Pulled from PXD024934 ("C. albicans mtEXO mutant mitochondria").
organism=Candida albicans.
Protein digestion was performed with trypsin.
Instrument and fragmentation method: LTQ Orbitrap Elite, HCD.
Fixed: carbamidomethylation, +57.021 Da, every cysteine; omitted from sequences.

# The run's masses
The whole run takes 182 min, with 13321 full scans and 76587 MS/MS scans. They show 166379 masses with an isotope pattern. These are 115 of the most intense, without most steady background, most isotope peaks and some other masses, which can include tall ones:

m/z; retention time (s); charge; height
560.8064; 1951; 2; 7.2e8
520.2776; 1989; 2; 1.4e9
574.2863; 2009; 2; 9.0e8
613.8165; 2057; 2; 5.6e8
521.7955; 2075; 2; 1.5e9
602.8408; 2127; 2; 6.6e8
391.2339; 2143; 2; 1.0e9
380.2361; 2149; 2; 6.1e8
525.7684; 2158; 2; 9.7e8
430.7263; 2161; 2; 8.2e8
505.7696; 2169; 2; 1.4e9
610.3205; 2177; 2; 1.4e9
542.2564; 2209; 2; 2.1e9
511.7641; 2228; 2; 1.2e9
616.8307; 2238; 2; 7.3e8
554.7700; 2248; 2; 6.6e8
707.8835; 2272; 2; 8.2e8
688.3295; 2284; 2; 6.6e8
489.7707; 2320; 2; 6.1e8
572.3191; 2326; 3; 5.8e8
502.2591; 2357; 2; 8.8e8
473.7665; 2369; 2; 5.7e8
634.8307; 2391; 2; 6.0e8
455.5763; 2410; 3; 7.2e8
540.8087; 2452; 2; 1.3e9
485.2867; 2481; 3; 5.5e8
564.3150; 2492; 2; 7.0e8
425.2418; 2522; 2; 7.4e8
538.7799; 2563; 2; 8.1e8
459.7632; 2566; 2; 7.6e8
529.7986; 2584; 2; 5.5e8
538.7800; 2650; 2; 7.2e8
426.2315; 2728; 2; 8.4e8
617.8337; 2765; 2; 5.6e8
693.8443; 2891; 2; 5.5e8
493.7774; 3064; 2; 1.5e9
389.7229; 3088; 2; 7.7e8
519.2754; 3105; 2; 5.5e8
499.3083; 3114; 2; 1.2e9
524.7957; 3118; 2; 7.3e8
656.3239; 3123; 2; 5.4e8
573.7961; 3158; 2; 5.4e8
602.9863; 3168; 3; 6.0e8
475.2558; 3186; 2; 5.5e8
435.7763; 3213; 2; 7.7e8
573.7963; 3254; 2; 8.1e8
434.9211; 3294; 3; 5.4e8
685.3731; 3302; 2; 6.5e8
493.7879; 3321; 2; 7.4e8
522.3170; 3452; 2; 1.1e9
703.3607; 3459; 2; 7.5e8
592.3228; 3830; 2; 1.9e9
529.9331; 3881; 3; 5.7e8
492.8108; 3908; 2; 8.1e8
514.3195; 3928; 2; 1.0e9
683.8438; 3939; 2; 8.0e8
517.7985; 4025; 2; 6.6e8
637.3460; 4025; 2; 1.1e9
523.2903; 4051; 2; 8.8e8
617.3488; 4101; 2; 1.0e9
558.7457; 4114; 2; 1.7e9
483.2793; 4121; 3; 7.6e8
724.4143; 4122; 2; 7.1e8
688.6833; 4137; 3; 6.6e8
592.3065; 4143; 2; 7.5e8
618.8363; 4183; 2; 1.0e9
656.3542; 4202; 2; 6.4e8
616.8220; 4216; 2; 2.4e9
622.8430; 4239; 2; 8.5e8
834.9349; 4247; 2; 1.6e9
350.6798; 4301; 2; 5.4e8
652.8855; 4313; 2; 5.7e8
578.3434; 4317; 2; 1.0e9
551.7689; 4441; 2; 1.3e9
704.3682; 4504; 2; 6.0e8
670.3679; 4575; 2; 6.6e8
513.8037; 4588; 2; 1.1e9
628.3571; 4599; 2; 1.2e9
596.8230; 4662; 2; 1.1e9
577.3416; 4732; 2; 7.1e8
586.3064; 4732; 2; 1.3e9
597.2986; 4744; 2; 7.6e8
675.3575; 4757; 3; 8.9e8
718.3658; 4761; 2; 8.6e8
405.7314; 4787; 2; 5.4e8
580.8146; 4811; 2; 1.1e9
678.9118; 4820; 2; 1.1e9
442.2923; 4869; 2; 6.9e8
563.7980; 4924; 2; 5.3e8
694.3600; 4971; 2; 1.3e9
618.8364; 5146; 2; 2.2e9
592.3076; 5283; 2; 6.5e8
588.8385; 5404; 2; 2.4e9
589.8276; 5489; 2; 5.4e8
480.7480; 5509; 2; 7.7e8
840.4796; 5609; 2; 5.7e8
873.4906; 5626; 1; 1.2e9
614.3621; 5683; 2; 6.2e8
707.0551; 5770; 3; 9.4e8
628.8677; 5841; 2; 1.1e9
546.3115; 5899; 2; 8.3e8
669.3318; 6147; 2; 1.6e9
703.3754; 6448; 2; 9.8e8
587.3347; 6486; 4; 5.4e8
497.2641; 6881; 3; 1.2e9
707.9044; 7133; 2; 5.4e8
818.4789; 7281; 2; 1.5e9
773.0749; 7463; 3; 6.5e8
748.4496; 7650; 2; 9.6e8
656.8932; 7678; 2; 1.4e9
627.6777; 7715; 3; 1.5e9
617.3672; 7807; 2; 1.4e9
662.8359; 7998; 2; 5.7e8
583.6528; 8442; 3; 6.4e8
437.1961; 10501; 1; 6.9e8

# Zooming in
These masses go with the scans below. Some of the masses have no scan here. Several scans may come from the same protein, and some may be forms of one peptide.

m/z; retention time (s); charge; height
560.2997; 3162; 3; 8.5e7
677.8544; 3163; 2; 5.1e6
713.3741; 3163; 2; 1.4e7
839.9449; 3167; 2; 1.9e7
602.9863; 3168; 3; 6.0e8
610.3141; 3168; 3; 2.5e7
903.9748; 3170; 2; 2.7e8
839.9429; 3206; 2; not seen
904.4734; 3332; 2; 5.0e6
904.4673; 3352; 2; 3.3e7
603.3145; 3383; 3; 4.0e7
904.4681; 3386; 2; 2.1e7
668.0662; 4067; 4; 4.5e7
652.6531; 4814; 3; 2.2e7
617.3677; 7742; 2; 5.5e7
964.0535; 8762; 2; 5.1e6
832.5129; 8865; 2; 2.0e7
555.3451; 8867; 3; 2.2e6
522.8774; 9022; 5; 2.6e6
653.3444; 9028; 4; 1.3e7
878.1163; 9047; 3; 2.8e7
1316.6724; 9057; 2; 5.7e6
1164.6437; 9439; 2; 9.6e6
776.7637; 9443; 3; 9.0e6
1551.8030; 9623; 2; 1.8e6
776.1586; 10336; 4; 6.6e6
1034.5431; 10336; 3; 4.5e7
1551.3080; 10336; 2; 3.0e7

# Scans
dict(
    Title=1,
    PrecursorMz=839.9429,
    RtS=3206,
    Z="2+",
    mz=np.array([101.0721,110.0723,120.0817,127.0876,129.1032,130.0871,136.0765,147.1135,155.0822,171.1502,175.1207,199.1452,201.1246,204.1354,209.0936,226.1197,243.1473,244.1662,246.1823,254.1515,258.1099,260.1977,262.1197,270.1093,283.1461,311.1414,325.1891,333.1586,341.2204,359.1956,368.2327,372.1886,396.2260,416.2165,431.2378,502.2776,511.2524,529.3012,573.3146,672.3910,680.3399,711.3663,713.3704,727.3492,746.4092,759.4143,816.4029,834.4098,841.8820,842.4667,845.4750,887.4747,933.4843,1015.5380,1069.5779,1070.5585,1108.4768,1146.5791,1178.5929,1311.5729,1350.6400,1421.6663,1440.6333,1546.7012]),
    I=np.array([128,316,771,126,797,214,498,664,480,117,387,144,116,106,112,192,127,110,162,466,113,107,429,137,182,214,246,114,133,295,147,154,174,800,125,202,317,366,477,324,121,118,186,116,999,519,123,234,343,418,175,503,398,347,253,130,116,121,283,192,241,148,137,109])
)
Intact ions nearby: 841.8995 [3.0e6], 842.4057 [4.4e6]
Putative peptide: PGVAADVSHVPTNSTVK
Confidence: 99%
From: Malate dehydrogenase (MDH1-1, Q5AMP4)
Peak annotations:
ion	m/z
H immonium	110.0723
a2	127.0876
y1-H2O	129.1032
y1-NH3	130.0871
y1	147.1135
b2	155.0822
y2	246.1823
b3	254.1515
internal AAD	258.1099
b4	325.1891
a5	368.2327
b5	396.2260
b6	511.2524
y14²⁺	713.3704
y7	746.4092
b9-H2O	816.4029
b9	834.4098
y8	845.4750
b10	933.4843
y10	1069.5779

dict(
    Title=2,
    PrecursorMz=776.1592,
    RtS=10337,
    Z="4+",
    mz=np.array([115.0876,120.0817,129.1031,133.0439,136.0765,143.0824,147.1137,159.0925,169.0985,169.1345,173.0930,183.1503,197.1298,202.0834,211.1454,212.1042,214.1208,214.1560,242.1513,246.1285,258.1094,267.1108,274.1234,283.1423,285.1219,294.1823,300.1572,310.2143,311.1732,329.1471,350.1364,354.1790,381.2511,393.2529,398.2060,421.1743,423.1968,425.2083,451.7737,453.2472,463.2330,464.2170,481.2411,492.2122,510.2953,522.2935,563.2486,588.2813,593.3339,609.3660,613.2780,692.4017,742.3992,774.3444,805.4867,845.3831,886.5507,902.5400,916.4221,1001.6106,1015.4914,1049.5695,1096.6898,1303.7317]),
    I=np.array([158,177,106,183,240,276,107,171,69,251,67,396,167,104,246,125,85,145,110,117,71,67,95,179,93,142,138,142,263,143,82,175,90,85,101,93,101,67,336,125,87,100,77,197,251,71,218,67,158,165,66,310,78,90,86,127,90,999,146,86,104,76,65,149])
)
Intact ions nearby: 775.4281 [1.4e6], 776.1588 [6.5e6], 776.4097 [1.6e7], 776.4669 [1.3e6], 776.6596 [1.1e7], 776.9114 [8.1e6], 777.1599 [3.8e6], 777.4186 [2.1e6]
Putative peptide: AAADYAPNAAVCIISNPVNSTVPIVAEVFK
Confidence: 99%
From: Malate dehydrogenase (MDH1-1, Q5AMP4)
Peak annotations:
ion	m/z
a2	115.0876
F immonium	120.0817
y1-H2O	129.1031
C(cam) immonium	133.0439
Y immonium	136.0765
b2	143.0824
y1	147.1137
internal AP	169.0985
internal PI-CO	183.1503
y3²⁺	197.1298
internal SN	202.0834
internal PI	211.1454
internal PN	212.1042
b3	214.1208
internal AAV	242.1513
internal CI-CO	246.1285
internal AAD	258.1094
internal CI	274.1234
internal APN	283.1423
y2	294.1823
internal VAE	300.1572
internal VPI	310.2143
internal NPV	311.1732
b4	329.1471
internal ADY	350.1364
internal APNA	354.1790
internal PIVA	381.2511
y3	393.2529
internal SNPV	398.2060
internal AADY	421.1743
y8²⁺	451.7737
internal PNAAV	453.2472
a5	464.2170
b5	492.2122
internal PIVAE	510.2953
y4	522.2935
b6	563.2486
y5	593.3339
internal PIVAEV	609.3660
internal PNAAVC	613.2780
y6	692.4017
b8	774.3444
y7	805.4867
b9	845.3831
y8	902.5400
b10	916.4221
y9	1001.6106
b11	1015.4914
y12	1303.7317

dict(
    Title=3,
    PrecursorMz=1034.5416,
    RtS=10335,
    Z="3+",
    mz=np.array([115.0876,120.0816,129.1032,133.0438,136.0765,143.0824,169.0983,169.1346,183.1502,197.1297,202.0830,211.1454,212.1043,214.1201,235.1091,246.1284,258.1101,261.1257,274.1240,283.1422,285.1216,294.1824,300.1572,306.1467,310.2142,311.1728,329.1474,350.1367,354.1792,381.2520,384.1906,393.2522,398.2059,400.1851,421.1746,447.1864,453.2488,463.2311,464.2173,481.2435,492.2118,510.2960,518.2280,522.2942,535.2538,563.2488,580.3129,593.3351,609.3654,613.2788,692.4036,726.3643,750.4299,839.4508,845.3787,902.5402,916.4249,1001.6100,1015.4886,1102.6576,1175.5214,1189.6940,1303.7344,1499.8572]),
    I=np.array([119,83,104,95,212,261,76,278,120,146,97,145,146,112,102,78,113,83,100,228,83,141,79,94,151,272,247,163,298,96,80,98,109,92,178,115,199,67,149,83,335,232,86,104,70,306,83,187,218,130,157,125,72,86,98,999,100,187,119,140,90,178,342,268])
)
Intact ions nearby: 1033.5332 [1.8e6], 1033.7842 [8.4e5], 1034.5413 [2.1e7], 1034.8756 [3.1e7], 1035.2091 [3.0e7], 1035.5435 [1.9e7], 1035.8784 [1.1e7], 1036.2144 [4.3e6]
The same neutral mass as scan 2, at another charge and at about the same time. Recurring here: that scan's y3, y3²⁺, y4, y5, y6, y8, y9 and y12.
Putative peptide: AAADYAPNAAVCIISNPVNSTVPIVAEVFK
Confidence: 99%
From: Malate dehydrogenase (MDH1-1, Q5AMP4)
Peak annotations:
ion	m/z
a2	115.0876
F immonium	120.0816
y1-H2O	129.1032
C(cam) immonium	133.0438
Y immonium	136.0765
b2	143.0824
internal AP	169.0983
internal PI-CO	183.1502
y3²⁺	197.1297
internal SN	202.0830
internal PI	211.1454
internal PN	212.1043
b3	214.1201
internal YA	235.1091
internal CI-CO	246.1284
internal AAD	258.1101
internal CI	274.1240
internal APN	283.1422
y2	294.1824
internal VAE	300.1572
internal VPI	310.2142
internal NPV	311.1728
b4	329.1474
internal ADY	350.1367
internal APNA	354.1792
internal PIVA	381.2520
y3	393.2522
internal SNPV	398.2059
internal AADY	421.1746
internal PNAAV	453.2488
a5	464.2173
b5	492.2118
internal PIVAE	510.2960
y4	522.2942
a6	535.2538
b6	563.2488
y5	593.3351
internal PIVAEV	609.3654
internal PNAAVC	613.2788
y6	692.4036
y14²⁺	750.4299
b9	845.3787
y8	902.5402
b10	916.4249
y9	1001.6100
b11	1015.4886
y10	1102.6576
b12	1175.5214
y11	1189.6940
y12	1303.7344
y14	1499.8572

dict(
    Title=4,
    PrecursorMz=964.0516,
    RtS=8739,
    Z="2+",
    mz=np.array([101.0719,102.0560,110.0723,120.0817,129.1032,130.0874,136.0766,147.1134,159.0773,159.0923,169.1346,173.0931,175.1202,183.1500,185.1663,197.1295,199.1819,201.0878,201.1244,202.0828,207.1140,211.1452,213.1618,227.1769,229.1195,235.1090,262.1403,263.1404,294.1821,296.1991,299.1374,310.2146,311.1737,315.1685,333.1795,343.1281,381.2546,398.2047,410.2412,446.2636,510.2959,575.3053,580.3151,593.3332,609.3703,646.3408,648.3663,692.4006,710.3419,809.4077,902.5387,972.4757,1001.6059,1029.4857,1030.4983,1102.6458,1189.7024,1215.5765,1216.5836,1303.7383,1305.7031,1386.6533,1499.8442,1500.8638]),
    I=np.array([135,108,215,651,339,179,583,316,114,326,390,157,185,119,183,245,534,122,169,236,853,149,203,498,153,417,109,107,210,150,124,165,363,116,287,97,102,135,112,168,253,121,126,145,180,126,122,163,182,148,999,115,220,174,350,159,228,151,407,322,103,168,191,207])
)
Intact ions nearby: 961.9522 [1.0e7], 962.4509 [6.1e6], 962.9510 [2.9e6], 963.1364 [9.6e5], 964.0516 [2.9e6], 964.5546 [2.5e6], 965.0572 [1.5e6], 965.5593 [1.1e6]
Against scan 3, this peptide measures about 1174.51 Da lighter. The peaks in common include that scan's y5, y6, y8, y9, y10, y11, y12 and y14.
Putative peptide: IISNPVNSTVPIVAEVFK
Confidence: 99%
From: Malate dehydrogenase (MDH1-1, Q5AMP4)
Peak annotations:
ion	m/z
E immonium	102.0560
F immonium	120.0817
y1-H2O	129.1032
y1-NH3	130.0874
y1	147.1134
a2	199.1819
b2	227.1769
y2	294.1821
b3-H2O	296.1991
internal SNP	299.1374
internal VPI	310.2146
internal NPV	311.1737
internal ISN	315.1685
internal PIVA	381.2546
internal SNPV	398.2047
b4-H2O	410.2412
internal PIVAE	510.2959
y5	593.3332
y6	692.4006
y8	902.5387
y9	1001.6059
y10	1102.6458
y11	1189.7024
y12	1303.7383
y14	1499.8442

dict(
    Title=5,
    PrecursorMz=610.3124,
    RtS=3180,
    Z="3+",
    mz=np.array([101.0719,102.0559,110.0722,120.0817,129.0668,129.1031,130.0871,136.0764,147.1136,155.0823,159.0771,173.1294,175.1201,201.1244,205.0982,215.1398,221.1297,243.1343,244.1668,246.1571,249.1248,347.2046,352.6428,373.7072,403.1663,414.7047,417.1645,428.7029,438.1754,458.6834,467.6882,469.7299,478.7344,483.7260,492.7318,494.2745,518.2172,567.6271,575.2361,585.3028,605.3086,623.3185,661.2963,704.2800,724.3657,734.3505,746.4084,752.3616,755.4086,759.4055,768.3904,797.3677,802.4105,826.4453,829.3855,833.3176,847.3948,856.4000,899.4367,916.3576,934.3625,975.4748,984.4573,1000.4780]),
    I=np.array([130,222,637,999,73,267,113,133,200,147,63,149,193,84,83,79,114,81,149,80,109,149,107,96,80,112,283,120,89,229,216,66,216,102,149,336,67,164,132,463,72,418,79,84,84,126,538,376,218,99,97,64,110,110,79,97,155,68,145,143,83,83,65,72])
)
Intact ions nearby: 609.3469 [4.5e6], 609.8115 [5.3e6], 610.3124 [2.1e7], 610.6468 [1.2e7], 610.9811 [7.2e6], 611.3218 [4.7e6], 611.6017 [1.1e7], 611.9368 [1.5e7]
Putative peptide: GAPGVAADVSHVPTNSTVK with a sodium ion in place of a proton (+21.982 Da); the site is not settled
Confidence: 40%
From: Malate dehydrogenase (MDH1-1, Q5AMP4), if the peptide is right
Peak annotations:
ion	m/z
a2	101.0719
H immonium	110.0722
b2	129.0668
y1-H2O	129.1031
y1-NH3	130.0871
y1	147.1136
y7²⁺	373.7072
b11-H2O²⁺	483.7260
b11²⁺	492.7318
y17³⁺	567.6271
b8	661.2963
y14²⁺	724.3657
y7	746.4084
y16²⁺	802.4105
b10-H2O	829.3855
b10	847.3948
b11	984.4573

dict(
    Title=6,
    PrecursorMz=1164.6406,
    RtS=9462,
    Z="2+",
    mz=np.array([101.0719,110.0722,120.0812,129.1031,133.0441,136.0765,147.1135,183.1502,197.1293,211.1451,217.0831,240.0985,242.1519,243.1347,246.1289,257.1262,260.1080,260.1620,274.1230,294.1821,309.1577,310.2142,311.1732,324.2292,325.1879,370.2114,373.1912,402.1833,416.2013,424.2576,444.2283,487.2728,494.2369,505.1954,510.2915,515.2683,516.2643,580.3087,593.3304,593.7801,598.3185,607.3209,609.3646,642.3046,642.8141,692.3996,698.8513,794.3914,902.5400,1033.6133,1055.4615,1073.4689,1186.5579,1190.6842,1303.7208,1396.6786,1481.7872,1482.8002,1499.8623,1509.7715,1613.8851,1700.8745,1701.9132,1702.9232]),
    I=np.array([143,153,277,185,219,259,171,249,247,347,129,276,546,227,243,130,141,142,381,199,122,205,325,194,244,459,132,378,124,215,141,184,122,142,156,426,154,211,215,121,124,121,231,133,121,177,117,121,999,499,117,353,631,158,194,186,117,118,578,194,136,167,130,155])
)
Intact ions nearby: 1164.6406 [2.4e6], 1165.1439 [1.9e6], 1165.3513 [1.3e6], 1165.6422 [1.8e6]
Compared with scan 4, the neutral mass is about 401.18 Da heavier. Shared peaks include that scan's y1, y2, y5, y6, y8, y12 and y14.
Putative peptide: AAVCIISNPVNSTVPIVAEVFK
Confidence: 99%
From: Malate dehydrogenase (MDH1-1, Q5AMP4)
Peak annotations:
ion	m/z
F immonium	120.0812
y1-H2O	129.1031
C(cam) immonium	133.0441
y1	147.1135
b3	242.1519
y2	294.1821
internal VPI	310.2142
internal NPV	311.1732
internal VCI	373.1912
b4	402.1833
internal AVCI	444.2283
a5	487.2728
internal PIVAE	510.2915
b5	515.2683
y5	593.3304
internal PVNSTV	598.3185
internal PIVAEV	609.3646
y6	692.3996
y8	902.5400
y12	1303.7208
y14	1499.8623
y15	1613.8851

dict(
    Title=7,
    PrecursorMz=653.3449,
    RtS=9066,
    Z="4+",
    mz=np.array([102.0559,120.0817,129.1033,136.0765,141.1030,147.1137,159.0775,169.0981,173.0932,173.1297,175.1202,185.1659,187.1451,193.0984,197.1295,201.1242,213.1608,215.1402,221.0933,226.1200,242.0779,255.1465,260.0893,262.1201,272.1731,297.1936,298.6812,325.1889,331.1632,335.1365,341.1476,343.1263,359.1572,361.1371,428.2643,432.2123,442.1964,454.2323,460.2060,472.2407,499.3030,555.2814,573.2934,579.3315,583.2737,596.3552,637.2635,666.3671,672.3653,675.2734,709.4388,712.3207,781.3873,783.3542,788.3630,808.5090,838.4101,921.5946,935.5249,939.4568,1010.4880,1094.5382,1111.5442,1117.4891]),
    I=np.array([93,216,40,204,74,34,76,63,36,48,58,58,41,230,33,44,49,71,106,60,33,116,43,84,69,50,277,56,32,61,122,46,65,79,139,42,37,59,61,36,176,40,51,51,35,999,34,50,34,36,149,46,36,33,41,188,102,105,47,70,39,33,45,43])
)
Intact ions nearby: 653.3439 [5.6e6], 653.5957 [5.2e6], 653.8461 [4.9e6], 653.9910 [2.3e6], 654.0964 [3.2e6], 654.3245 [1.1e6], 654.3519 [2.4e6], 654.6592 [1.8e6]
Putative peptide: GYNPDQIEEALTGSDVIVIPAGVPR
Confidence: 99%
From: Malate dehydrogenase (MDH1-1, Q5AMP4)
Peak annotations:
ion	m/z
E immonium	102.0559
Y immonium	136.0765
internal PA-CO	141.1030
internal TG	159.0775
internal PA	169.0981
y1	175.1202
internal VI-CO	185.1659
internal LT-CO	187.1451
a2	193.0984
internal VP	197.1295
internal VI	213.1608
internal LT	215.1402
b2	221.0933
internal PAG	226.1200
internal GSD-H2O	242.0779
y2-NH3	255.1465
internal GSD	260.0893
y2	272.1731
y6²⁺	298.6812
internal PAGV	325.1889
b3	335.1365
internal PDQ	341.1476
internal GSDV	359.1572
internal TGSD	361.1371
y4	428.2643
internal PDQI	454.2323
y5	499.3030
y6-NH3	579.3315
internal PDQIE	583.2737
y6	596.3552
b6	675.2734
y7	709.4388
internal PDQIEE	712.3207
b7	788.3630
y8	808.5090
y9	921.5946
b10	1117.4891

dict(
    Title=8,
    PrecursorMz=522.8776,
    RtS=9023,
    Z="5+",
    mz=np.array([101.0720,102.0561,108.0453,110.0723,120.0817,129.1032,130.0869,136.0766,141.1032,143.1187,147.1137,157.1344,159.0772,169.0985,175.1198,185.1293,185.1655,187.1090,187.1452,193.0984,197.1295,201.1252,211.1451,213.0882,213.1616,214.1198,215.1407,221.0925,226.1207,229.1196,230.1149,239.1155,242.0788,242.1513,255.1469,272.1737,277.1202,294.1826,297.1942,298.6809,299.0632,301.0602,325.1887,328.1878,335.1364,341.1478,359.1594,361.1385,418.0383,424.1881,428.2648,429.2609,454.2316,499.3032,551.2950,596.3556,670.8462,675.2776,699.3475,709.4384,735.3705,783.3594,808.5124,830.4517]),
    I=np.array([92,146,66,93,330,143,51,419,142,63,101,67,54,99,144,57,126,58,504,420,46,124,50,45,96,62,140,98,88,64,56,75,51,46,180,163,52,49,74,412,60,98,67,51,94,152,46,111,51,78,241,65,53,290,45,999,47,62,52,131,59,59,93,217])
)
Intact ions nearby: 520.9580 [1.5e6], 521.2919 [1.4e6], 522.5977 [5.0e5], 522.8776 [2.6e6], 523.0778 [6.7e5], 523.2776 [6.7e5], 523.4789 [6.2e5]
Same neutral mass as scan 7, in a different charge state. The peaks in common include that scan's y1, y2, y4, y5, y6, y6²⁺, y7 and y8.
Putative peptide: GYNPDQIEEALTGSDVIVIPAGVPR
Confidence: 90%
From: Malate dehydrogenase (MDH1-1, Q5AMP4)
Peak annotations:
ion	m/z
Q immonium	101.0720
E immonium	102.0561
Y immonium	136.0766
internal PA-CO	141.1032
internal AL-CO	157.1344
internal TG	159.0772
internal PA	169.0985
y1	175.1198
internal AL	185.1293
internal VI-CO	185.1655
internal LT-CO	187.1452
a2	193.0984
internal VP	197.1295
internal IP	211.1451
internal PD	213.0882
internal VI	213.1616
internal LT	215.1407
b2	221.0925
internal PAG	226.1207
internal QI	242.1513
y2-NH3	255.1469
y2	272.1737
y6²⁺	298.6809
internal PAGV	325.1887
internal DVI	328.1878
b3	335.1364
internal PDQ	341.1478
internal GSDV	359.1594
internal TGSD	361.1385
y4	428.2648
internal PDQI	454.2316
y5	499.3032
y6	596.3556
b6	675.2776
y7	709.4384
y8	808.5124

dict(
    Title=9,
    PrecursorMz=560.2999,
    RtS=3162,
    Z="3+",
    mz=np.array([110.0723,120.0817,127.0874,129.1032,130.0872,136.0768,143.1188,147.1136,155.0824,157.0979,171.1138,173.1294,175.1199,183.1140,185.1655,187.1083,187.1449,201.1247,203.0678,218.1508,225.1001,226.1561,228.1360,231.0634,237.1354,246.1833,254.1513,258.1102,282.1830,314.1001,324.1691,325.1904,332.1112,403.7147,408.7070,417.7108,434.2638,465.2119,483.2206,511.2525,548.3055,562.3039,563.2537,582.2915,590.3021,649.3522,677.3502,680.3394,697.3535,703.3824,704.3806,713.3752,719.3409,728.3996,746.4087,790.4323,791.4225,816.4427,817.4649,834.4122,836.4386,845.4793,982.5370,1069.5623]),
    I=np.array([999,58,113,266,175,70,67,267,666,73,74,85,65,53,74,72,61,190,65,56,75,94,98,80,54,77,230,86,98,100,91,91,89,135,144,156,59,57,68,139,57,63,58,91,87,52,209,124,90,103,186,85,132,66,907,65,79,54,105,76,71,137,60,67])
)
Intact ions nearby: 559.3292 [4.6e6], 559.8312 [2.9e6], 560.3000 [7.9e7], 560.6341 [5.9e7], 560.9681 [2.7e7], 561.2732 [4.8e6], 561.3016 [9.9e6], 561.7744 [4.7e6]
The same neutral mass as scan 1, in a different charge state. Shared peaks include that scan's b6, b9, y1, y2, y7, y8, y10 and y14²⁺.
Putative peptide: PGVAADVSHVPTNSTVK
Confidence: 99%
From: Malate dehydrogenase (MDH1-1, Q5AMP4)
Peak annotations:
ion	m/z
H immonium	110.0723
a2	127.0874
y1-H2O	129.1032
y1-NH3	130.0872
internal VA-CO	143.1188
y1	147.1136
b2	155.0824
internal GV	157.0979
internal VA	171.1138
internal TV-CO	173.1294
internal TV-H2O	183.1140
internal VS	187.1083
internal TV	201.1247
internal SH	225.1001
a3	226.1561
internal GVA	228.1360
internal HV	237.1354
y2	246.1833
b3	254.1513
internal AAD	258.1102
internal VSH	324.1691
b4	325.1904
b9-H2O²⁺	408.7070
b9²⁺	417.7108
y4	434.2638
b6	511.2525
y5	548.3055
y6	649.3522
b8	697.3535
y14²⁺	713.3752
y7-H2O	728.3996
y7	746.4087
y16²⁺	791.4225
b9	834.4122
y8	845.4793
y9	982.5370
y10	1069.5623

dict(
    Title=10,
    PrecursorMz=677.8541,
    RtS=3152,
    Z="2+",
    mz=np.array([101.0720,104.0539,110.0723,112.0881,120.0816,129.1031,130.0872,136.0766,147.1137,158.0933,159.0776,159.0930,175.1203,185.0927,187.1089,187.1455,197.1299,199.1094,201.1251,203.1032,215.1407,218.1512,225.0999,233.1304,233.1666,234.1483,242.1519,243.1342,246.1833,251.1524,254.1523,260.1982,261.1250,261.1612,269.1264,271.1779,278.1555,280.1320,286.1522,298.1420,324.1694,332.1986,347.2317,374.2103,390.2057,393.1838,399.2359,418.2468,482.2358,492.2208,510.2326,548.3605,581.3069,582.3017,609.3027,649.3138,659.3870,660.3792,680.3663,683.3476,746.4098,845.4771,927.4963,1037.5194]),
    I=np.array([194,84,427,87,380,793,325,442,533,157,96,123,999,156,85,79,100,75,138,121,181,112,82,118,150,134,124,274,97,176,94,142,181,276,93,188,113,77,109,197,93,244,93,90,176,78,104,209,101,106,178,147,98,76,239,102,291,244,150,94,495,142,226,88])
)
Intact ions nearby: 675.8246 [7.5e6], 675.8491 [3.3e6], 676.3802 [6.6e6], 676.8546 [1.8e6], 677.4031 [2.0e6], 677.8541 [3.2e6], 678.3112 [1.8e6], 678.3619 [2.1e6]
Relative to scan 1, this peptide measures about 324.18 Da lighter. Recurring here: that scan's y1, y2, y7 and y8. Shifted by that mass: that scan's b9 to 510.2326 (b5 here), b10 to 609.3027 (b6 here).
Putative peptide: ADVSHVPTNSTVK
Confidence: 85%
From: Malate dehydrogenase (MDH1-1, Q5AMP4)
Peak annotations:
ion	m/z
H immonium	110.0723
y1-H2O	129.1031
y1-NH3	130.0872
y1	147.1137
a2	159.0776
y2	246.1833
internal VSH	324.1694
y3	347.2317
a5	482.2358
b5-H2O	492.2208
b5	510.2326
a6	581.3069
b6	609.3027
y7	746.4098
y8	845.4771

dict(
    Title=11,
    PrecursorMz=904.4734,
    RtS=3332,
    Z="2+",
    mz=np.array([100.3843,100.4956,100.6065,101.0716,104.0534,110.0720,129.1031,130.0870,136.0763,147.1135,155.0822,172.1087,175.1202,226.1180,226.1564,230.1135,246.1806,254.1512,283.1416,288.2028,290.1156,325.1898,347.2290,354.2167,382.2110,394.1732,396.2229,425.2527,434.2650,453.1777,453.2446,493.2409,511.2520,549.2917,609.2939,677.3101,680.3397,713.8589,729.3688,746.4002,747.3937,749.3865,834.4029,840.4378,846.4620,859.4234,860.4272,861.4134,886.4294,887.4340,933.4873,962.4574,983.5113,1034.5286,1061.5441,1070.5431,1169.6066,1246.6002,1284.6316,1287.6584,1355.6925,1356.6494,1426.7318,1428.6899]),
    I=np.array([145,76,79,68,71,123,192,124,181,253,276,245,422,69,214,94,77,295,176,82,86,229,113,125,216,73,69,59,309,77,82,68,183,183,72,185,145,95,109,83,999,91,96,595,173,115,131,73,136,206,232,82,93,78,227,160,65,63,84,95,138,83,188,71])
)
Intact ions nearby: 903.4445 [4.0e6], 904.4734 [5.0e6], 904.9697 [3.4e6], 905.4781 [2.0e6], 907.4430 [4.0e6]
Against scan 9, the neutral mass is about 129.05 Da heavier. The peaks in common include scan 9's y1, y2 and y4.
Putative peptide: GAPGVAADVSHVPTN[+0.9840]STVK
Confidence: 90%
From: Malate dehydrogenase (MDH1-1, Q5AMP4)
Peak annotations:
ion	m/z
a2	101.0716
H immonium	110.0720
y1-H2O	129.1031
y1-NH3	130.0870
y1	147.1135
internal PG	155.0822
b3	226.1180
y2	246.1806
internal PGV	254.1512
b4	283.1416
internal APGV	325.1898
y3	347.2290
a5	354.2167
b5	382.2110
internal PGVAA	396.2229
a6	425.2527
y4	434.2650
b6	453.2446
internal PGVAAD	511.2520
y5	549.2917
y14²⁺	713.8589
y7-H2O	729.3688
y7	747.3937
y17²⁺	840.4378
y8	846.4620
b11	962.4574
y9	983.5113
b12	1061.5441
y10	1070.5431
y11	1169.6066
y12	1284.6316
y13	1355.6925
b15-H2O	1356.6494
y14	1426.7318

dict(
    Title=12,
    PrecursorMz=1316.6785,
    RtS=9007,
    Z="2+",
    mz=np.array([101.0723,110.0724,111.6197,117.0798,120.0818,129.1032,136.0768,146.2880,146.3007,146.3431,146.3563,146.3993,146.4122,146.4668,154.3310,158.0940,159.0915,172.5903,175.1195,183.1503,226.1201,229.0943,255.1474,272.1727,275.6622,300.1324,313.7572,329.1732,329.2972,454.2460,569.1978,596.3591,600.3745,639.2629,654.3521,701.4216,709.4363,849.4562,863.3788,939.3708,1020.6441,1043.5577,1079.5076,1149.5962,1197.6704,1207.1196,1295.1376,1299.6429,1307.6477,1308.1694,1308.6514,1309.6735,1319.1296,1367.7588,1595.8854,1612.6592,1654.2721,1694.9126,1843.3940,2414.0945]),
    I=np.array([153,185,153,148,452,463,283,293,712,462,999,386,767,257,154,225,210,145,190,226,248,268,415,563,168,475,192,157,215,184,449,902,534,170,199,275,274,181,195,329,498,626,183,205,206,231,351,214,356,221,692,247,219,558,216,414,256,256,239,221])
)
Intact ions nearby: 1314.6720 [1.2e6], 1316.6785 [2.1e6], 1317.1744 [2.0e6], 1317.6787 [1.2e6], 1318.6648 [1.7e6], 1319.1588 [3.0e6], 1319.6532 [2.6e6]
Putative peptide: GYNPDQIEEALTGSDVIVIPAGVPR with a sodium ion in place of a proton (+21.982 Da); the site is not settled
Confidence: 40%
From: Malate dehydrogenase (MDH1-1, Q5AMP4), if the peptide is right
Peak annotations:
ion	m/z
Q immonium	101.0723
Y immonium	136.0768
y1-NH3	158.0940
y1	175.1195
internal PAG	226.1201
y2-NH3	255.1474
y2	272.1727
b5	569.1978
y6	596.3591
y7	709.4363
b8	939.3708
y10	1020.6441
y22²⁺	1149.5962
parent-H2O²⁺	1307.6477
parent-NH3²⁺	1308.1694
b15	1612.6592

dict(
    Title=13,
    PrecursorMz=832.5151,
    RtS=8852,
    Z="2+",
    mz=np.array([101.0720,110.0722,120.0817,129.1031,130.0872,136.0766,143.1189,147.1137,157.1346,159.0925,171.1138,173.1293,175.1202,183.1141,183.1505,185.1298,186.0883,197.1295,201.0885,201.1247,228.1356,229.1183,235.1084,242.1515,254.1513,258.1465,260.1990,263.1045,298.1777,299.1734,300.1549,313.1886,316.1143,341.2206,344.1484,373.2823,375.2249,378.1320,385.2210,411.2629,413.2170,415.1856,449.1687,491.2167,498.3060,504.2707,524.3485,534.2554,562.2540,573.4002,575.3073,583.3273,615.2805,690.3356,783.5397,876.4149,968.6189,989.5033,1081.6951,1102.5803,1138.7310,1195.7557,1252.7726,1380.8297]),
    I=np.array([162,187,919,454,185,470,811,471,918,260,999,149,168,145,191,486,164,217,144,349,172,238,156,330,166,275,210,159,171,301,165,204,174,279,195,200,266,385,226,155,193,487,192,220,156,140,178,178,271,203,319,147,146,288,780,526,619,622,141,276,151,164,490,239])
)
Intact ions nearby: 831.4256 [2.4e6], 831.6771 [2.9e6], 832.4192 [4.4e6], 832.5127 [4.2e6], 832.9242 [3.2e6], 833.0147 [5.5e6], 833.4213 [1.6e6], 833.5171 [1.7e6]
Putative peptide: AVLGAGGGIGQPLSLLLK
Confidence: 99%
From: Malate dehydrogenase (MDH1-1, Q5AMP4)
Peak annotations:
ion	m/z
Q immonium	101.0720
y1-H2O	129.1031
y1-NH3	130.0872
a2	143.1189
y1	147.1137
b2	171.1138
internal GAG	186.0883
internal GGI	228.1356
internal LGA	242.1515
y2	260.1990
internal PLS	298.1777
internal IGQ	299.1734
b4	341.2206
y3	373.2823
internal PLSL	411.2629
internal PLSLL	524.3485
y5	573.4002
b8	583.3273
y7	783.5397
y9	968.6189
y10	1081.6951
y11	1138.7310
y12	1195.7557
y13	1252.7726
y15	1380.8297

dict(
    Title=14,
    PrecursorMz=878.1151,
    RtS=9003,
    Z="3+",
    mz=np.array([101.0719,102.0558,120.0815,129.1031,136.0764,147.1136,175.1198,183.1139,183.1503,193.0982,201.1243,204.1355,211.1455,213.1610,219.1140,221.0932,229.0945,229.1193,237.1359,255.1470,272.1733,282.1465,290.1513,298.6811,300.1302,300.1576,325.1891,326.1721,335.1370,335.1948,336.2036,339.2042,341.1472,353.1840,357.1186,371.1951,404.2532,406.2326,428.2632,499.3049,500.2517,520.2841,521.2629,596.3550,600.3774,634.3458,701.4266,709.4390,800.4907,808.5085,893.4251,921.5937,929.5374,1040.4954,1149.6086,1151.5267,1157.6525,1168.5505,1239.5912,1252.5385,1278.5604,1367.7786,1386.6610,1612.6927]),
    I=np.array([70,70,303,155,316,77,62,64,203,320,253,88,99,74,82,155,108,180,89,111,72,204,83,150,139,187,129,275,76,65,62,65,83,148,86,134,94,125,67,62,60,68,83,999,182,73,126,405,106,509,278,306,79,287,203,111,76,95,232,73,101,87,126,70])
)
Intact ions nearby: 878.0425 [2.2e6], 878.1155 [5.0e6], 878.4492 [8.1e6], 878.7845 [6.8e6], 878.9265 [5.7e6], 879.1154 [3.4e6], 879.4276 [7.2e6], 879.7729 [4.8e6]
Against scan 8, the neutral mass is about 21.97 Da heavier. The peaks in common include that scan's y1, y2, y4, y5, y6, y6²⁺, y7 and y8.
Putative peptide: GYNPDQIEEALTGSDVIVIPAGVPR and a sodium ion in place of a proton (+21.982 Da), position not fixed by the fragments
Confidence: 90%
From: Malate dehydrogenase (MDH1-1, Q5AMP4)
Peak annotations:
ion	m/z
Q immonium	101.0719
E immonium	102.0558
Y immonium	136.0764
y1	175.1198
a2	193.0982
b2	221.0932
y2-NH3	255.1470
y2	272.1733
y6²⁺	298.6811
internal PAGV	325.1891
b3	335.1370
internal IPAG	339.2042
internal PDQ	341.1472
y4	428.2632
y5	499.3049
y6	596.3550
y7	709.4390
y8	808.5085
y9	921.5937
y22²⁺	1149.6086
b15	1612.6927

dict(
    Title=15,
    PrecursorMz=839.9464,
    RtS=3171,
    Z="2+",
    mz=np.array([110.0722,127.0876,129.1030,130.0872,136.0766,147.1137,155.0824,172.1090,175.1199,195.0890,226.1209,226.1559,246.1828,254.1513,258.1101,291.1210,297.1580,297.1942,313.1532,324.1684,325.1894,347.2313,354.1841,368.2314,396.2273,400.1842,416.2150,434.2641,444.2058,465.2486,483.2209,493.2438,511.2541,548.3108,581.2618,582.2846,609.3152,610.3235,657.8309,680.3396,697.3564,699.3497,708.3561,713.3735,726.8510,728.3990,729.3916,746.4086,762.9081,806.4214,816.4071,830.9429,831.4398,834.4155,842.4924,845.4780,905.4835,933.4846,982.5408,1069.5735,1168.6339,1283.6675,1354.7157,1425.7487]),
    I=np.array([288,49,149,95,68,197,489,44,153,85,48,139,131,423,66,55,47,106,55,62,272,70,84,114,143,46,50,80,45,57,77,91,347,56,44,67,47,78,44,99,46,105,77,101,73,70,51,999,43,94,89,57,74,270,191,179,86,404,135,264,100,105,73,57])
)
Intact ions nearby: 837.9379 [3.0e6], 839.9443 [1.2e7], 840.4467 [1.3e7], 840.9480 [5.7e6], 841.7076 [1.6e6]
The same neutral mass as scan 9, in a different charge state and at about the same time. Recurring here: scan 9's y2, y4, y5, y7, y8, y9, y10 and y14²⁺.
Putative peptide: PGVAADVSHVPTNSTVK
Confidence: 99%
From: Malate dehydrogenase (MDH1-1, Q5AMP4)
Peak annotations:
ion	m/z
H immonium	110.0722
a2	127.0876
y1-H2O	129.1030
y1-NH3	130.0872
y1	147.1137
b2	155.0824
a3	226.1559
y2	246.1828
b3	254.1513
internal AAD	258.1101
a4	297.1942
internal PTN	313.1532
internal VSH	324.1684
b4	325.1894
y3	347.2313
a5	368.2314
b5	396.2273
internal PTNS	400.1842
y4	434.2641
b6-H2O	493.2438
b6	511.2541
y5	548.3108
b7	610.3235
b14-H2O²⁺	657.8309
b8	697.3564
b15-H2O²⁺	708.3561
y14²⁺	713.3735
y7-H2O	728.3990
y7	746.4086
y15²⁺	762.9081
a9	806.4214
b9-H2O	816.4071
parent-H2O²⁺	830.9429
parent-NH3²⁺	831.4398
b9	834.4155
y8	845.4780
a10	905.4835
b10	933.4846
y9	982.5408
y10	1069.5735
y11	1168.6339
y12	1283.6675
y13	1354.7157
y14	1425.7487

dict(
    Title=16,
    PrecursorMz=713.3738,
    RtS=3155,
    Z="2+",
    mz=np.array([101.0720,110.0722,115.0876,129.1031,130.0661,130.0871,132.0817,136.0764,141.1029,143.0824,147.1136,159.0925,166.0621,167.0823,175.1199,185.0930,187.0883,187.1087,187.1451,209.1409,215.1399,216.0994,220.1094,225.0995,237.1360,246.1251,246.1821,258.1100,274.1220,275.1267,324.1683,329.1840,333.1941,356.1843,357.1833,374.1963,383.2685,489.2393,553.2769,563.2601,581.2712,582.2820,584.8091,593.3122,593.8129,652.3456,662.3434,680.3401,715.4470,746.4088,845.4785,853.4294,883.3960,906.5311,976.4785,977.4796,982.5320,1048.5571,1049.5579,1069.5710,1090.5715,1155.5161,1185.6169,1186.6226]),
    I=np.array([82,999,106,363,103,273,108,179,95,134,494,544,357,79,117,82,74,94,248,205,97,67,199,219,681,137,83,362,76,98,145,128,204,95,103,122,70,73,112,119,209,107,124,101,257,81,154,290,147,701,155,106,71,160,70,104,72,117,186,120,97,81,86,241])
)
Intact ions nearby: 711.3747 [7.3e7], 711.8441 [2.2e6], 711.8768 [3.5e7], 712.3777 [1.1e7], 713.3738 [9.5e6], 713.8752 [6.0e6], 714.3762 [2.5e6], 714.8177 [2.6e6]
Against scan 10, this peptide measures about 71.04 Da heavier. The two peak together, so the shorter may have broken off the longer in the ion source. The peaks in common include that scan's y1, y2, y7 and y8. Moved by the same mass: scan 10's b5 to 581.2712 (b6 here), b6 to 680.3401 (b7 here).
Putative peptide: AADVSHVPTNSTVK
Confidence: 99%
From: Malate dehydrogenase (MDH1-1, Q5AMP4)
Peak annotations:
ion	m/z
H immonium	110.0722
a2	115.0876
y1-H2O	129.1031
y1-NH3	130.0871
b2	143.0824
y1	147.1136
y2	246.1821
b3	258.1100
internal VSH	324.1683
a6	553.2769
b6-H2O	563.2601
b6	581.2712
a7	652.3456
b7	680.3401
y7	746.4088
y8	845.4785
y9	982.5320
y10	1069.5710

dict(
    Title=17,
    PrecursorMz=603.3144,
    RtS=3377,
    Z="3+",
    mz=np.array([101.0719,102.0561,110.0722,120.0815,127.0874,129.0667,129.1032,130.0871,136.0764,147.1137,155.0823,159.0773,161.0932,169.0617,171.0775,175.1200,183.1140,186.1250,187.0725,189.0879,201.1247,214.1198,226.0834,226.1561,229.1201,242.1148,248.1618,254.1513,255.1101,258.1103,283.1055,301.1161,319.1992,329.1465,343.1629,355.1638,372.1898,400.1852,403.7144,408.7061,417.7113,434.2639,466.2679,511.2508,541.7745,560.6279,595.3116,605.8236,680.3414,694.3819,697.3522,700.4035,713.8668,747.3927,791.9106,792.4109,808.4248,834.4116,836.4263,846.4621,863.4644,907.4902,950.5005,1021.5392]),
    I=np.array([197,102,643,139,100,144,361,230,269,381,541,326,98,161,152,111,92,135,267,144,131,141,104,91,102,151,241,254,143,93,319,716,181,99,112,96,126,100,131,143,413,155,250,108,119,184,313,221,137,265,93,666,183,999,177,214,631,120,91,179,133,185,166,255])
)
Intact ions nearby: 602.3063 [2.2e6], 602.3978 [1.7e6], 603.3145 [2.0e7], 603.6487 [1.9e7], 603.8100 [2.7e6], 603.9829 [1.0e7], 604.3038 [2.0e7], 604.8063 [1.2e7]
Same neutral mass as scan 11, in a different charge state. Recurring here: that scan's y1, y4, y7, y8 and y14²⁺.
Putative peptide: GAPGVAADVSHVPTN[+0.9840]STVK
Confidence: 85%
From: Malate dehydrogenase (MDH1-1, Q5AMP4)
Peak annotations:
ion	m/z
a2	101.0719
H immonium	110.0722
b2	129.0667
y1-H2O	129.1032
y1-NH3	130.0871
y1	147.1137
internal PGV	254.1513
internal AAD	258.1103
y4	434.2639
internal PGVAAD	511.2508
y17³⁺	560.6279
y14²⁺	713.8668
y7	747.3927
y16²⁺	791.9106
y16²⁺+i	792.4109
y8	846.4621

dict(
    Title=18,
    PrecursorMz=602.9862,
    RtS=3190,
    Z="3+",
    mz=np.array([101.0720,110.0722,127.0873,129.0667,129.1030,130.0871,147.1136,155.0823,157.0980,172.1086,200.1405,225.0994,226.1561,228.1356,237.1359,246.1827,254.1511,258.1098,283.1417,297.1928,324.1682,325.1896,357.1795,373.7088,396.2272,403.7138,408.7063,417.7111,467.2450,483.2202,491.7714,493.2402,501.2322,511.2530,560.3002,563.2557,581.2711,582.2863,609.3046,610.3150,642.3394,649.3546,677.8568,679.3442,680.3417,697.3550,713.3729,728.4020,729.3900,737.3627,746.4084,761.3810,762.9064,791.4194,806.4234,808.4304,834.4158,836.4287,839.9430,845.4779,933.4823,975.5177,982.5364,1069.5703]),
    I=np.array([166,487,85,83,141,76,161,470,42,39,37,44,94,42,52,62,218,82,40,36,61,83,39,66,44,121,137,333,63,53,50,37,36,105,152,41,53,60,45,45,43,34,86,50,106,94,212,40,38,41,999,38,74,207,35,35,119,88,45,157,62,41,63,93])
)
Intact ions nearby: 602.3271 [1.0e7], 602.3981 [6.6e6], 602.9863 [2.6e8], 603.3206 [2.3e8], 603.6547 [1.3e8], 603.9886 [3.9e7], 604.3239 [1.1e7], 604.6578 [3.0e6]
Compared with scan 17, this peptide measures about 0.98 Da lighter. Recurring here: that scan's b2 and y1. Moved by the same mass, divided by the ion's charge: that scan's y7 to 746.4084, y8 to 845.4779, y14²⁺ to 713.3729, y16²⁺ to 791.4194, y17³⁺ to 560.3002.
Putative peptide: GAPGVAADVSHVPTNSTVK
Confidence: 99%
From: Malate dehydrogenase (MDH1-1, Q5AMP4)
Peak annotations:
ion	m/z
a2	101.0720
H immonium	110.0722
internal PG-CO	127.0873
b2	129.0667
y1-H2O	129.1030
y1-NH3	130.0871
y1	147.1136
internal PG	155.0823
internal GV	157.0980
internal SH	225.0994
internal GVA	228.1356
internal HV	237.1359
y2	246.1827
internal PGV	254.1511
internal AAD	258.1098
b4	283.1417
internal VSH	324.1682
internal APGV	325.1896
internal VAAD	357.1795
y7²⁺	373.7088
internal PGVAA	396.2272
y9²⁺	491.7714
internal PTNST	501.2322
internal PGVAAD	511.2530
y17³⁺	560.3002
y12²⁺	642.3394
y6	649.3546
y13²⁺	677.8568
y14²⁺	713.3729
y7-H2O	728.4020
y7	746.4084
y15²⁺	762.9064
y16²⁺	791.4194
y17²⁺	839.9430
y8	845.4779
y9	982.5364
y10	1069.5703

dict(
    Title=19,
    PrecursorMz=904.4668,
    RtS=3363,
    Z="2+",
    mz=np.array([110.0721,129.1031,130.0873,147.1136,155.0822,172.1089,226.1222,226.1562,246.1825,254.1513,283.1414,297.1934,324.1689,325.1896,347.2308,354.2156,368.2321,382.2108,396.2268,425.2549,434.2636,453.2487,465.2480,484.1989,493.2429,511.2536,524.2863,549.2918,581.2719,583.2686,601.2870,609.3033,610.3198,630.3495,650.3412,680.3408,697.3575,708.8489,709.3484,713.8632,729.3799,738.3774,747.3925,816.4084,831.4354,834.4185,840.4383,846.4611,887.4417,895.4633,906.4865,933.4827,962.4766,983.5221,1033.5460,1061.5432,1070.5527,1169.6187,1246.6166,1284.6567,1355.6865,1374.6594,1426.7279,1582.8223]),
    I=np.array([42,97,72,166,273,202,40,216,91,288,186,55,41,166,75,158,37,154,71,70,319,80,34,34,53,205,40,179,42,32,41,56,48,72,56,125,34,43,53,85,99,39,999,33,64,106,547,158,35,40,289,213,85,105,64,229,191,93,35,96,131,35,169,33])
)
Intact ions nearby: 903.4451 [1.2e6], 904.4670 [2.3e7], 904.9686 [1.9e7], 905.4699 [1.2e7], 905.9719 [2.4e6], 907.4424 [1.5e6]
The same neutral mass as scan 17, at another charge and at about the same time. The peaks in common include scan 17's y1, y4, y7, y8 and y14²⁺.
Putative peptide: GAPGVAADVSHVPTN[+0.9840]STVK
Confidence: 99%
From: Malate dehydrogenase (MDH1-1, Q5AMP4)
Peak annotations:
ion	m/z
H immonium	110.0721
y1-H2O	129.1031
y1-NH3	130.0873
y1	147.1136
internal PG	155.0822
b3	226.1222
y2	246.1825
internal PGV	254.1513
b4	283.1414
internal VSH	324.1689
internal APGV	325.1896
y3	347.2308
a5	354.2156
b5	382.2108
internal PGVAA	396.2268
a6	425.2549
y4	434.2636
b6	453.2487
internal PGVAAD	511.2536
b7	524.2863
y5	549.2918
internal PTN[+0.9840]STV	601.2870
y6	650.3412
y14²⁺	713.8632
y7-H2O	729.3799
b9	738.3774
y7	747.3925
y17-H2O²⁺	831.4354
y17²⁺	840.4383
y8	846.4611
parent-H2O²⁺	895.4633
b11	962.4766
y9	983.5221
a12	1033.5460
b12	1061.5432
y10	1070.5527
y11	1169.6187
y12	1284.6567
y13	1355.6865
y14	1426.7279
y16	1582.8223

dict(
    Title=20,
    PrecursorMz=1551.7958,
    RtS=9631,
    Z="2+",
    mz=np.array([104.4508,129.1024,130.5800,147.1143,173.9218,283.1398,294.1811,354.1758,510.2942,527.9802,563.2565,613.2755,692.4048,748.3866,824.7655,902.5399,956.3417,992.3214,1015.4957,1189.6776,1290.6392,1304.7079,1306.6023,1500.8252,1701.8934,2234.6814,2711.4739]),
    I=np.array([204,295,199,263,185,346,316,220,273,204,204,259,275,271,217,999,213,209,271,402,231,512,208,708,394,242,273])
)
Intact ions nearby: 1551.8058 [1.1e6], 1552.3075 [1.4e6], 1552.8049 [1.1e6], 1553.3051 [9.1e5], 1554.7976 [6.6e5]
Relative to scan 2, this peptide measures about 0.97 Da heavier. Recurring here: scan 2's b6, b11, y1, y2, y6 and y8. Shifted by that mass: scan 2's y12 to 1304.7079.
Putative peptide: AAADYAPNAAVCIISNPVN[+0.9840]STVPIVAEVFK
Confidence: 90%
From: Malate dehydrogenase (MDH1-1, Q5AMP4)
Peak annotations:
ion	m/z
y1-H2O	129.1024
y1	147.1143
internal APN	283.1398
y2	294.1811
internal APNA	354.1758
internal PIVAE	510.2942
b6	563.2565
internal PNAAVC	613.2755
y6	692.4048
y8	902.5399
b11	1015.4957
y11	1189.6776
y12	1304.7079
y14	1500.8252
y16	1701.8934

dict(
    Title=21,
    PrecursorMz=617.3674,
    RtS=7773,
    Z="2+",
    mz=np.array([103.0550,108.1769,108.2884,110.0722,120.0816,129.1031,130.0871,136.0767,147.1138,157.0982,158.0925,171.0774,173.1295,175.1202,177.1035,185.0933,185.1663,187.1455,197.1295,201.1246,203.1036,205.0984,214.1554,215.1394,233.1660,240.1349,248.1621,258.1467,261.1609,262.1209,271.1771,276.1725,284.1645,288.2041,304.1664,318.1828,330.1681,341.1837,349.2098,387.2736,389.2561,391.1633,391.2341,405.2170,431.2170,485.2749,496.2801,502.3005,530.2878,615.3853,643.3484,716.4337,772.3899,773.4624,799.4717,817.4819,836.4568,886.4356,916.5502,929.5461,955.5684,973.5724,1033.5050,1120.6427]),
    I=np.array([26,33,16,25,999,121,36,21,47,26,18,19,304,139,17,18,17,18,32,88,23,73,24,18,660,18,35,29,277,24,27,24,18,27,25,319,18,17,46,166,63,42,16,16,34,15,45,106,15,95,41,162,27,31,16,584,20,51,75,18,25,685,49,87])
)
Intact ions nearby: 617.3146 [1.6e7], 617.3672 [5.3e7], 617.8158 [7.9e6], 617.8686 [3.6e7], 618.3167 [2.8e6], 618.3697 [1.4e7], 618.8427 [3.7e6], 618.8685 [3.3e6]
Putative peptide: LFGVTTLDVLR
Confidence: 98%
From: Malate dehydrogenase (MDH1-1, Q5AMP4)
Peak annotations:
ion	m/z
F immonium	120.0816
internal GV-CO	129.1031
internal GV	157.0982
y1-NH3	158.0925
internal VT-CO	173.1295
y1	175.1202
internal FG-CO	177.1035
internal TT-H2O	185.0933
internal TL-CO	187.1455
internal TL-H2O	197.1295
internal VT	201.1246
internal TT	203.1036
internal FG	205.0984
internal TL	215.1394
a2	233.1660
internal GVT-H2O	240.1349
internal GVT	258.1467
b2	261.1609
y2-NH3	271.1771
y2	288.2041
internal FGV	304.1664
b3	318.1828
internal TLD	330.1681
y3	387.2736
internal FGVT	405.2170
internal TTLD	431.2170
y4-NH3	485.2749
y4	502.3005
y5	615.3853
y6	716.4337
y7-H2O	799.4717
y7	817.4819
y8	916.5502
y9-H2O	955.5684
y9	973.5724
y10	1120.6427

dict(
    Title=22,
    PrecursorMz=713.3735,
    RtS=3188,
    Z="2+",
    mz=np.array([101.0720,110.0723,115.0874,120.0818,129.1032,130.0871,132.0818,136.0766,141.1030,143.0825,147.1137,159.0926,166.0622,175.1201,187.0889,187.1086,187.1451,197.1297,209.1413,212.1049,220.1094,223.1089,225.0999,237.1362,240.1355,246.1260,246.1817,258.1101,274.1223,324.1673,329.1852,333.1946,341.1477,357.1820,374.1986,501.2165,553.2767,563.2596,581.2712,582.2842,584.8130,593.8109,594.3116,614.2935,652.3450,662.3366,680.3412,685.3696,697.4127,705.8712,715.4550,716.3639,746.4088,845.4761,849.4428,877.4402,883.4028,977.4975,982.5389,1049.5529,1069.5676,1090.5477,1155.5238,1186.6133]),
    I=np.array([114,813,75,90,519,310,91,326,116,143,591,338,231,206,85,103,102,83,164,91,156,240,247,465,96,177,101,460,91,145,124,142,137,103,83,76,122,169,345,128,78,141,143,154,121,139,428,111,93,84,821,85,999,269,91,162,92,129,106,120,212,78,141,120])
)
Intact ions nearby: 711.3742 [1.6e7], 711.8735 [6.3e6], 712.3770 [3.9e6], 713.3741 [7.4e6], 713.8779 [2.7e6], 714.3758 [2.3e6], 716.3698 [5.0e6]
Same precursor as scan 16. The peaks in common include that scan's b6, b7, y1, y2, y7, y8, y9 and y10.
Putative peptide: AADVSHVPTNSTVK
Confidence: 99%
From: Malate dehydrogenase (MDH1-1, Q5AMP4)
Peak annotations:
ion	m/z
H immonium	110.0723
a2	115.0874
y1-H2O	129.1032
y1-NH3	130.0871
b2	143.0825
y1	147.1137
internal VS	187.1086
internal VP	197.1297
internal HV-CO	209.1413
internal SH	225.0999
internal HV	237.1362
y2	246.1817
b3	258.1101
internal VSH	324.1673
a4	329.1852
b4	357.1820
a6	553.2767
b6-H2O	563.2596
b6	581.2712
a7	652.3450
b7	680.3412
y7	746.4088
y8	845.4761
y9	982.5389
y10	1069.5676

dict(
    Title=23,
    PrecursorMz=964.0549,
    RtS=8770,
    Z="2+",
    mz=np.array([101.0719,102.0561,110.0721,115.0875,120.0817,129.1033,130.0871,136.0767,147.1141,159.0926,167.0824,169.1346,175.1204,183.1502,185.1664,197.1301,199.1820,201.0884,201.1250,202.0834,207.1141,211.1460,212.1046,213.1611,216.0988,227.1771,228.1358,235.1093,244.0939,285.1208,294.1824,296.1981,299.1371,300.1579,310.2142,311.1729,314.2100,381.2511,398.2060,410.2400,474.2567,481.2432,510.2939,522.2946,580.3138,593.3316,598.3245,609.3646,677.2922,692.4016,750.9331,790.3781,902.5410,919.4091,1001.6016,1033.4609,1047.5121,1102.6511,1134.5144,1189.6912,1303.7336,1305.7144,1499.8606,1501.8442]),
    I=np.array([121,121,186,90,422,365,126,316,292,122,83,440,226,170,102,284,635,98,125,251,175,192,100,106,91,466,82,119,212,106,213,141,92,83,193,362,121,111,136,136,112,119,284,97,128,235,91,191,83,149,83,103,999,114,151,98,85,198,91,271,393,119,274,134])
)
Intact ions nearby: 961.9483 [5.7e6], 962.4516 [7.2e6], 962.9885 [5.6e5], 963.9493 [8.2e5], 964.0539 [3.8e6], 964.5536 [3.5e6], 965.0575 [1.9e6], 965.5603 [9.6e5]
The same precursor as scan 4. Recurring here: that scan's y5, y6, y8, y9, y10, y11, y12 and y14.
Putative peptide: IISNPVNSTVPIVAEVFK
Confidence: 99%
From: Malate dehydrogenase (MDH1-1, Q5AMP4)
Peak annotations:
ion	m/z
E immonium	102.0561
F immonium	120.0817
y1-H2O	129.1033
y1-NH3	130.0871
y1	147.1141
internal PV-CO	169.1346
internal PI-CO	183.1502
internal IV-CO	185.1664
internal PV	197.1301
a2	199.1820
internal AE	201.0884
internal IS	201.1250
internal SN	202.0834
internal PI	211.1460
internal NP	212.1046
internal IV	213.1611
b2	227.1771
y2	294.1824
b3-H2O	296.1981
internal SNP	299.1371
internal VAE	300.1579
internal VPI	310.2142
internal NPV	311.1729
b3	314.2100
internal PIVA	381.2511
internal SNPV	398.2060
b4-H2O	410.2400
internal PIVAE	510.2939
y4	522.2946
y5	593.3316
internal PVNSTV	598.3245
internal PIVAEV	609.3646
y6	692.4016
y8	902.5410
y9	1001.6016
y10	1102.6511
y11	1189.6912
y12	1303.7336
y14	1499.8606

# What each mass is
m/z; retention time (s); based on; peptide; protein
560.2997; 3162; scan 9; PGVAADVSHVPTNSTVK; MDH1-1
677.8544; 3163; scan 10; ADVSHVPTNSTVK; MDH1-1
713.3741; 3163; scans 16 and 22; AADVSHVPTNSTVK; MDH1-1
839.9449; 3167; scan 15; PGVAADVSHVPTNSTVK; MDH1-1
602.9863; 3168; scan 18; GAPGVAADVSHVPTNSTVK; MDH1-1
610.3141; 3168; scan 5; GAPGVAADVSHVPTNSTVK and a sodium ion in place of a proton (+21.982 Da), position not fixed by the fragments (only a guess); MDH1-1, if the peptide is right
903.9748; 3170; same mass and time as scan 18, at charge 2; GAPGVAADVSHVPTNSTVK; MDH1-1
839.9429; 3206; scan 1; PGVAADVSHVPTNSTVK; MDH1-1
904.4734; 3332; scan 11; GAPGVAADVSHVPTN[+0.9840]STVK; MDH1-1
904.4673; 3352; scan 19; GAPGVAADVSHVPTN[+0.9840]STVK; MDH1-1
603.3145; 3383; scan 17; GAPGVAADVSHVPTN[+0.9840]STVK; MDH1-1
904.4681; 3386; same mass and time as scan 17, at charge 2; GAPGVAADVSHVPTN[+0.9840]STVK; MDH1-1
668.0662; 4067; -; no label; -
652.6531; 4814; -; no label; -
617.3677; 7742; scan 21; LFGVTTLDVLR; MDH1-1
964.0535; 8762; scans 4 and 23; IISNPVNSTVPIVAEVFK; MDH1-1
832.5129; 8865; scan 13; AVLGAGGGIGQPLSLLLK; MDH1-1
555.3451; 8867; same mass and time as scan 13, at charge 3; AVLGAGGGIGQPLSLLLK; MDH1-1
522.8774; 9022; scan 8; GYNPDQIEEALTGSDVIVIPAGVPR; MDH1-1
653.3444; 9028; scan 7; GYNPDQIEEALTGSDVIVIPAGVPR; MDH1-1
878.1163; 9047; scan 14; GYNPDQIEEALTGSDVIVIPAGVPR with a sodium ion in place of a proton (+21.982 Da); the site is not settled; MDH1-1
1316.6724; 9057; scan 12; GYNPDQIEEALTGSDVIVIPAGVPR with a sodium ion in place of a proton (+21.982 Da) (unlocalised) (only a guess); MDH1-1, if the peptide is right
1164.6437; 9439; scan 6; AAVCIISNPVNSTVPIVAEVFK; MDH1-1
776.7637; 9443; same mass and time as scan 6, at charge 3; AAVCIISNPVNSTVPIVAEVFK; MDH1-1
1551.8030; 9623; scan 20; AAADYAPNAAVCIISNPVN[+0.9840]STVPIVAEVFK; MDH1-1
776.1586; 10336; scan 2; AAADYAPNAAVCIISNPVNSTVPIVAEVFK; MDH1-1
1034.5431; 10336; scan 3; AAADYAPNAAVCIISNPVNSTVPIVAEVFK; MDH1-1
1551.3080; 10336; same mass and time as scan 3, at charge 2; AAADYAPNAAVCIISNPVNSTVPIVAEVFK; MDH1-1

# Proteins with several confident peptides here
- Scans 1, 2, 3, 4, 6, 7, 8, 9, 10, 11, 13, 14, 15, 16, 17, 18, 19, 20, 21, 22 and 23: 10 peptides of Malate dehydrogenase (MDH1-1, Q5AMP4). These scans cover residues 21-38, 53-96, 119-148 and 158-168 of its 332 residues. Scans 5 and 12 may belong here too.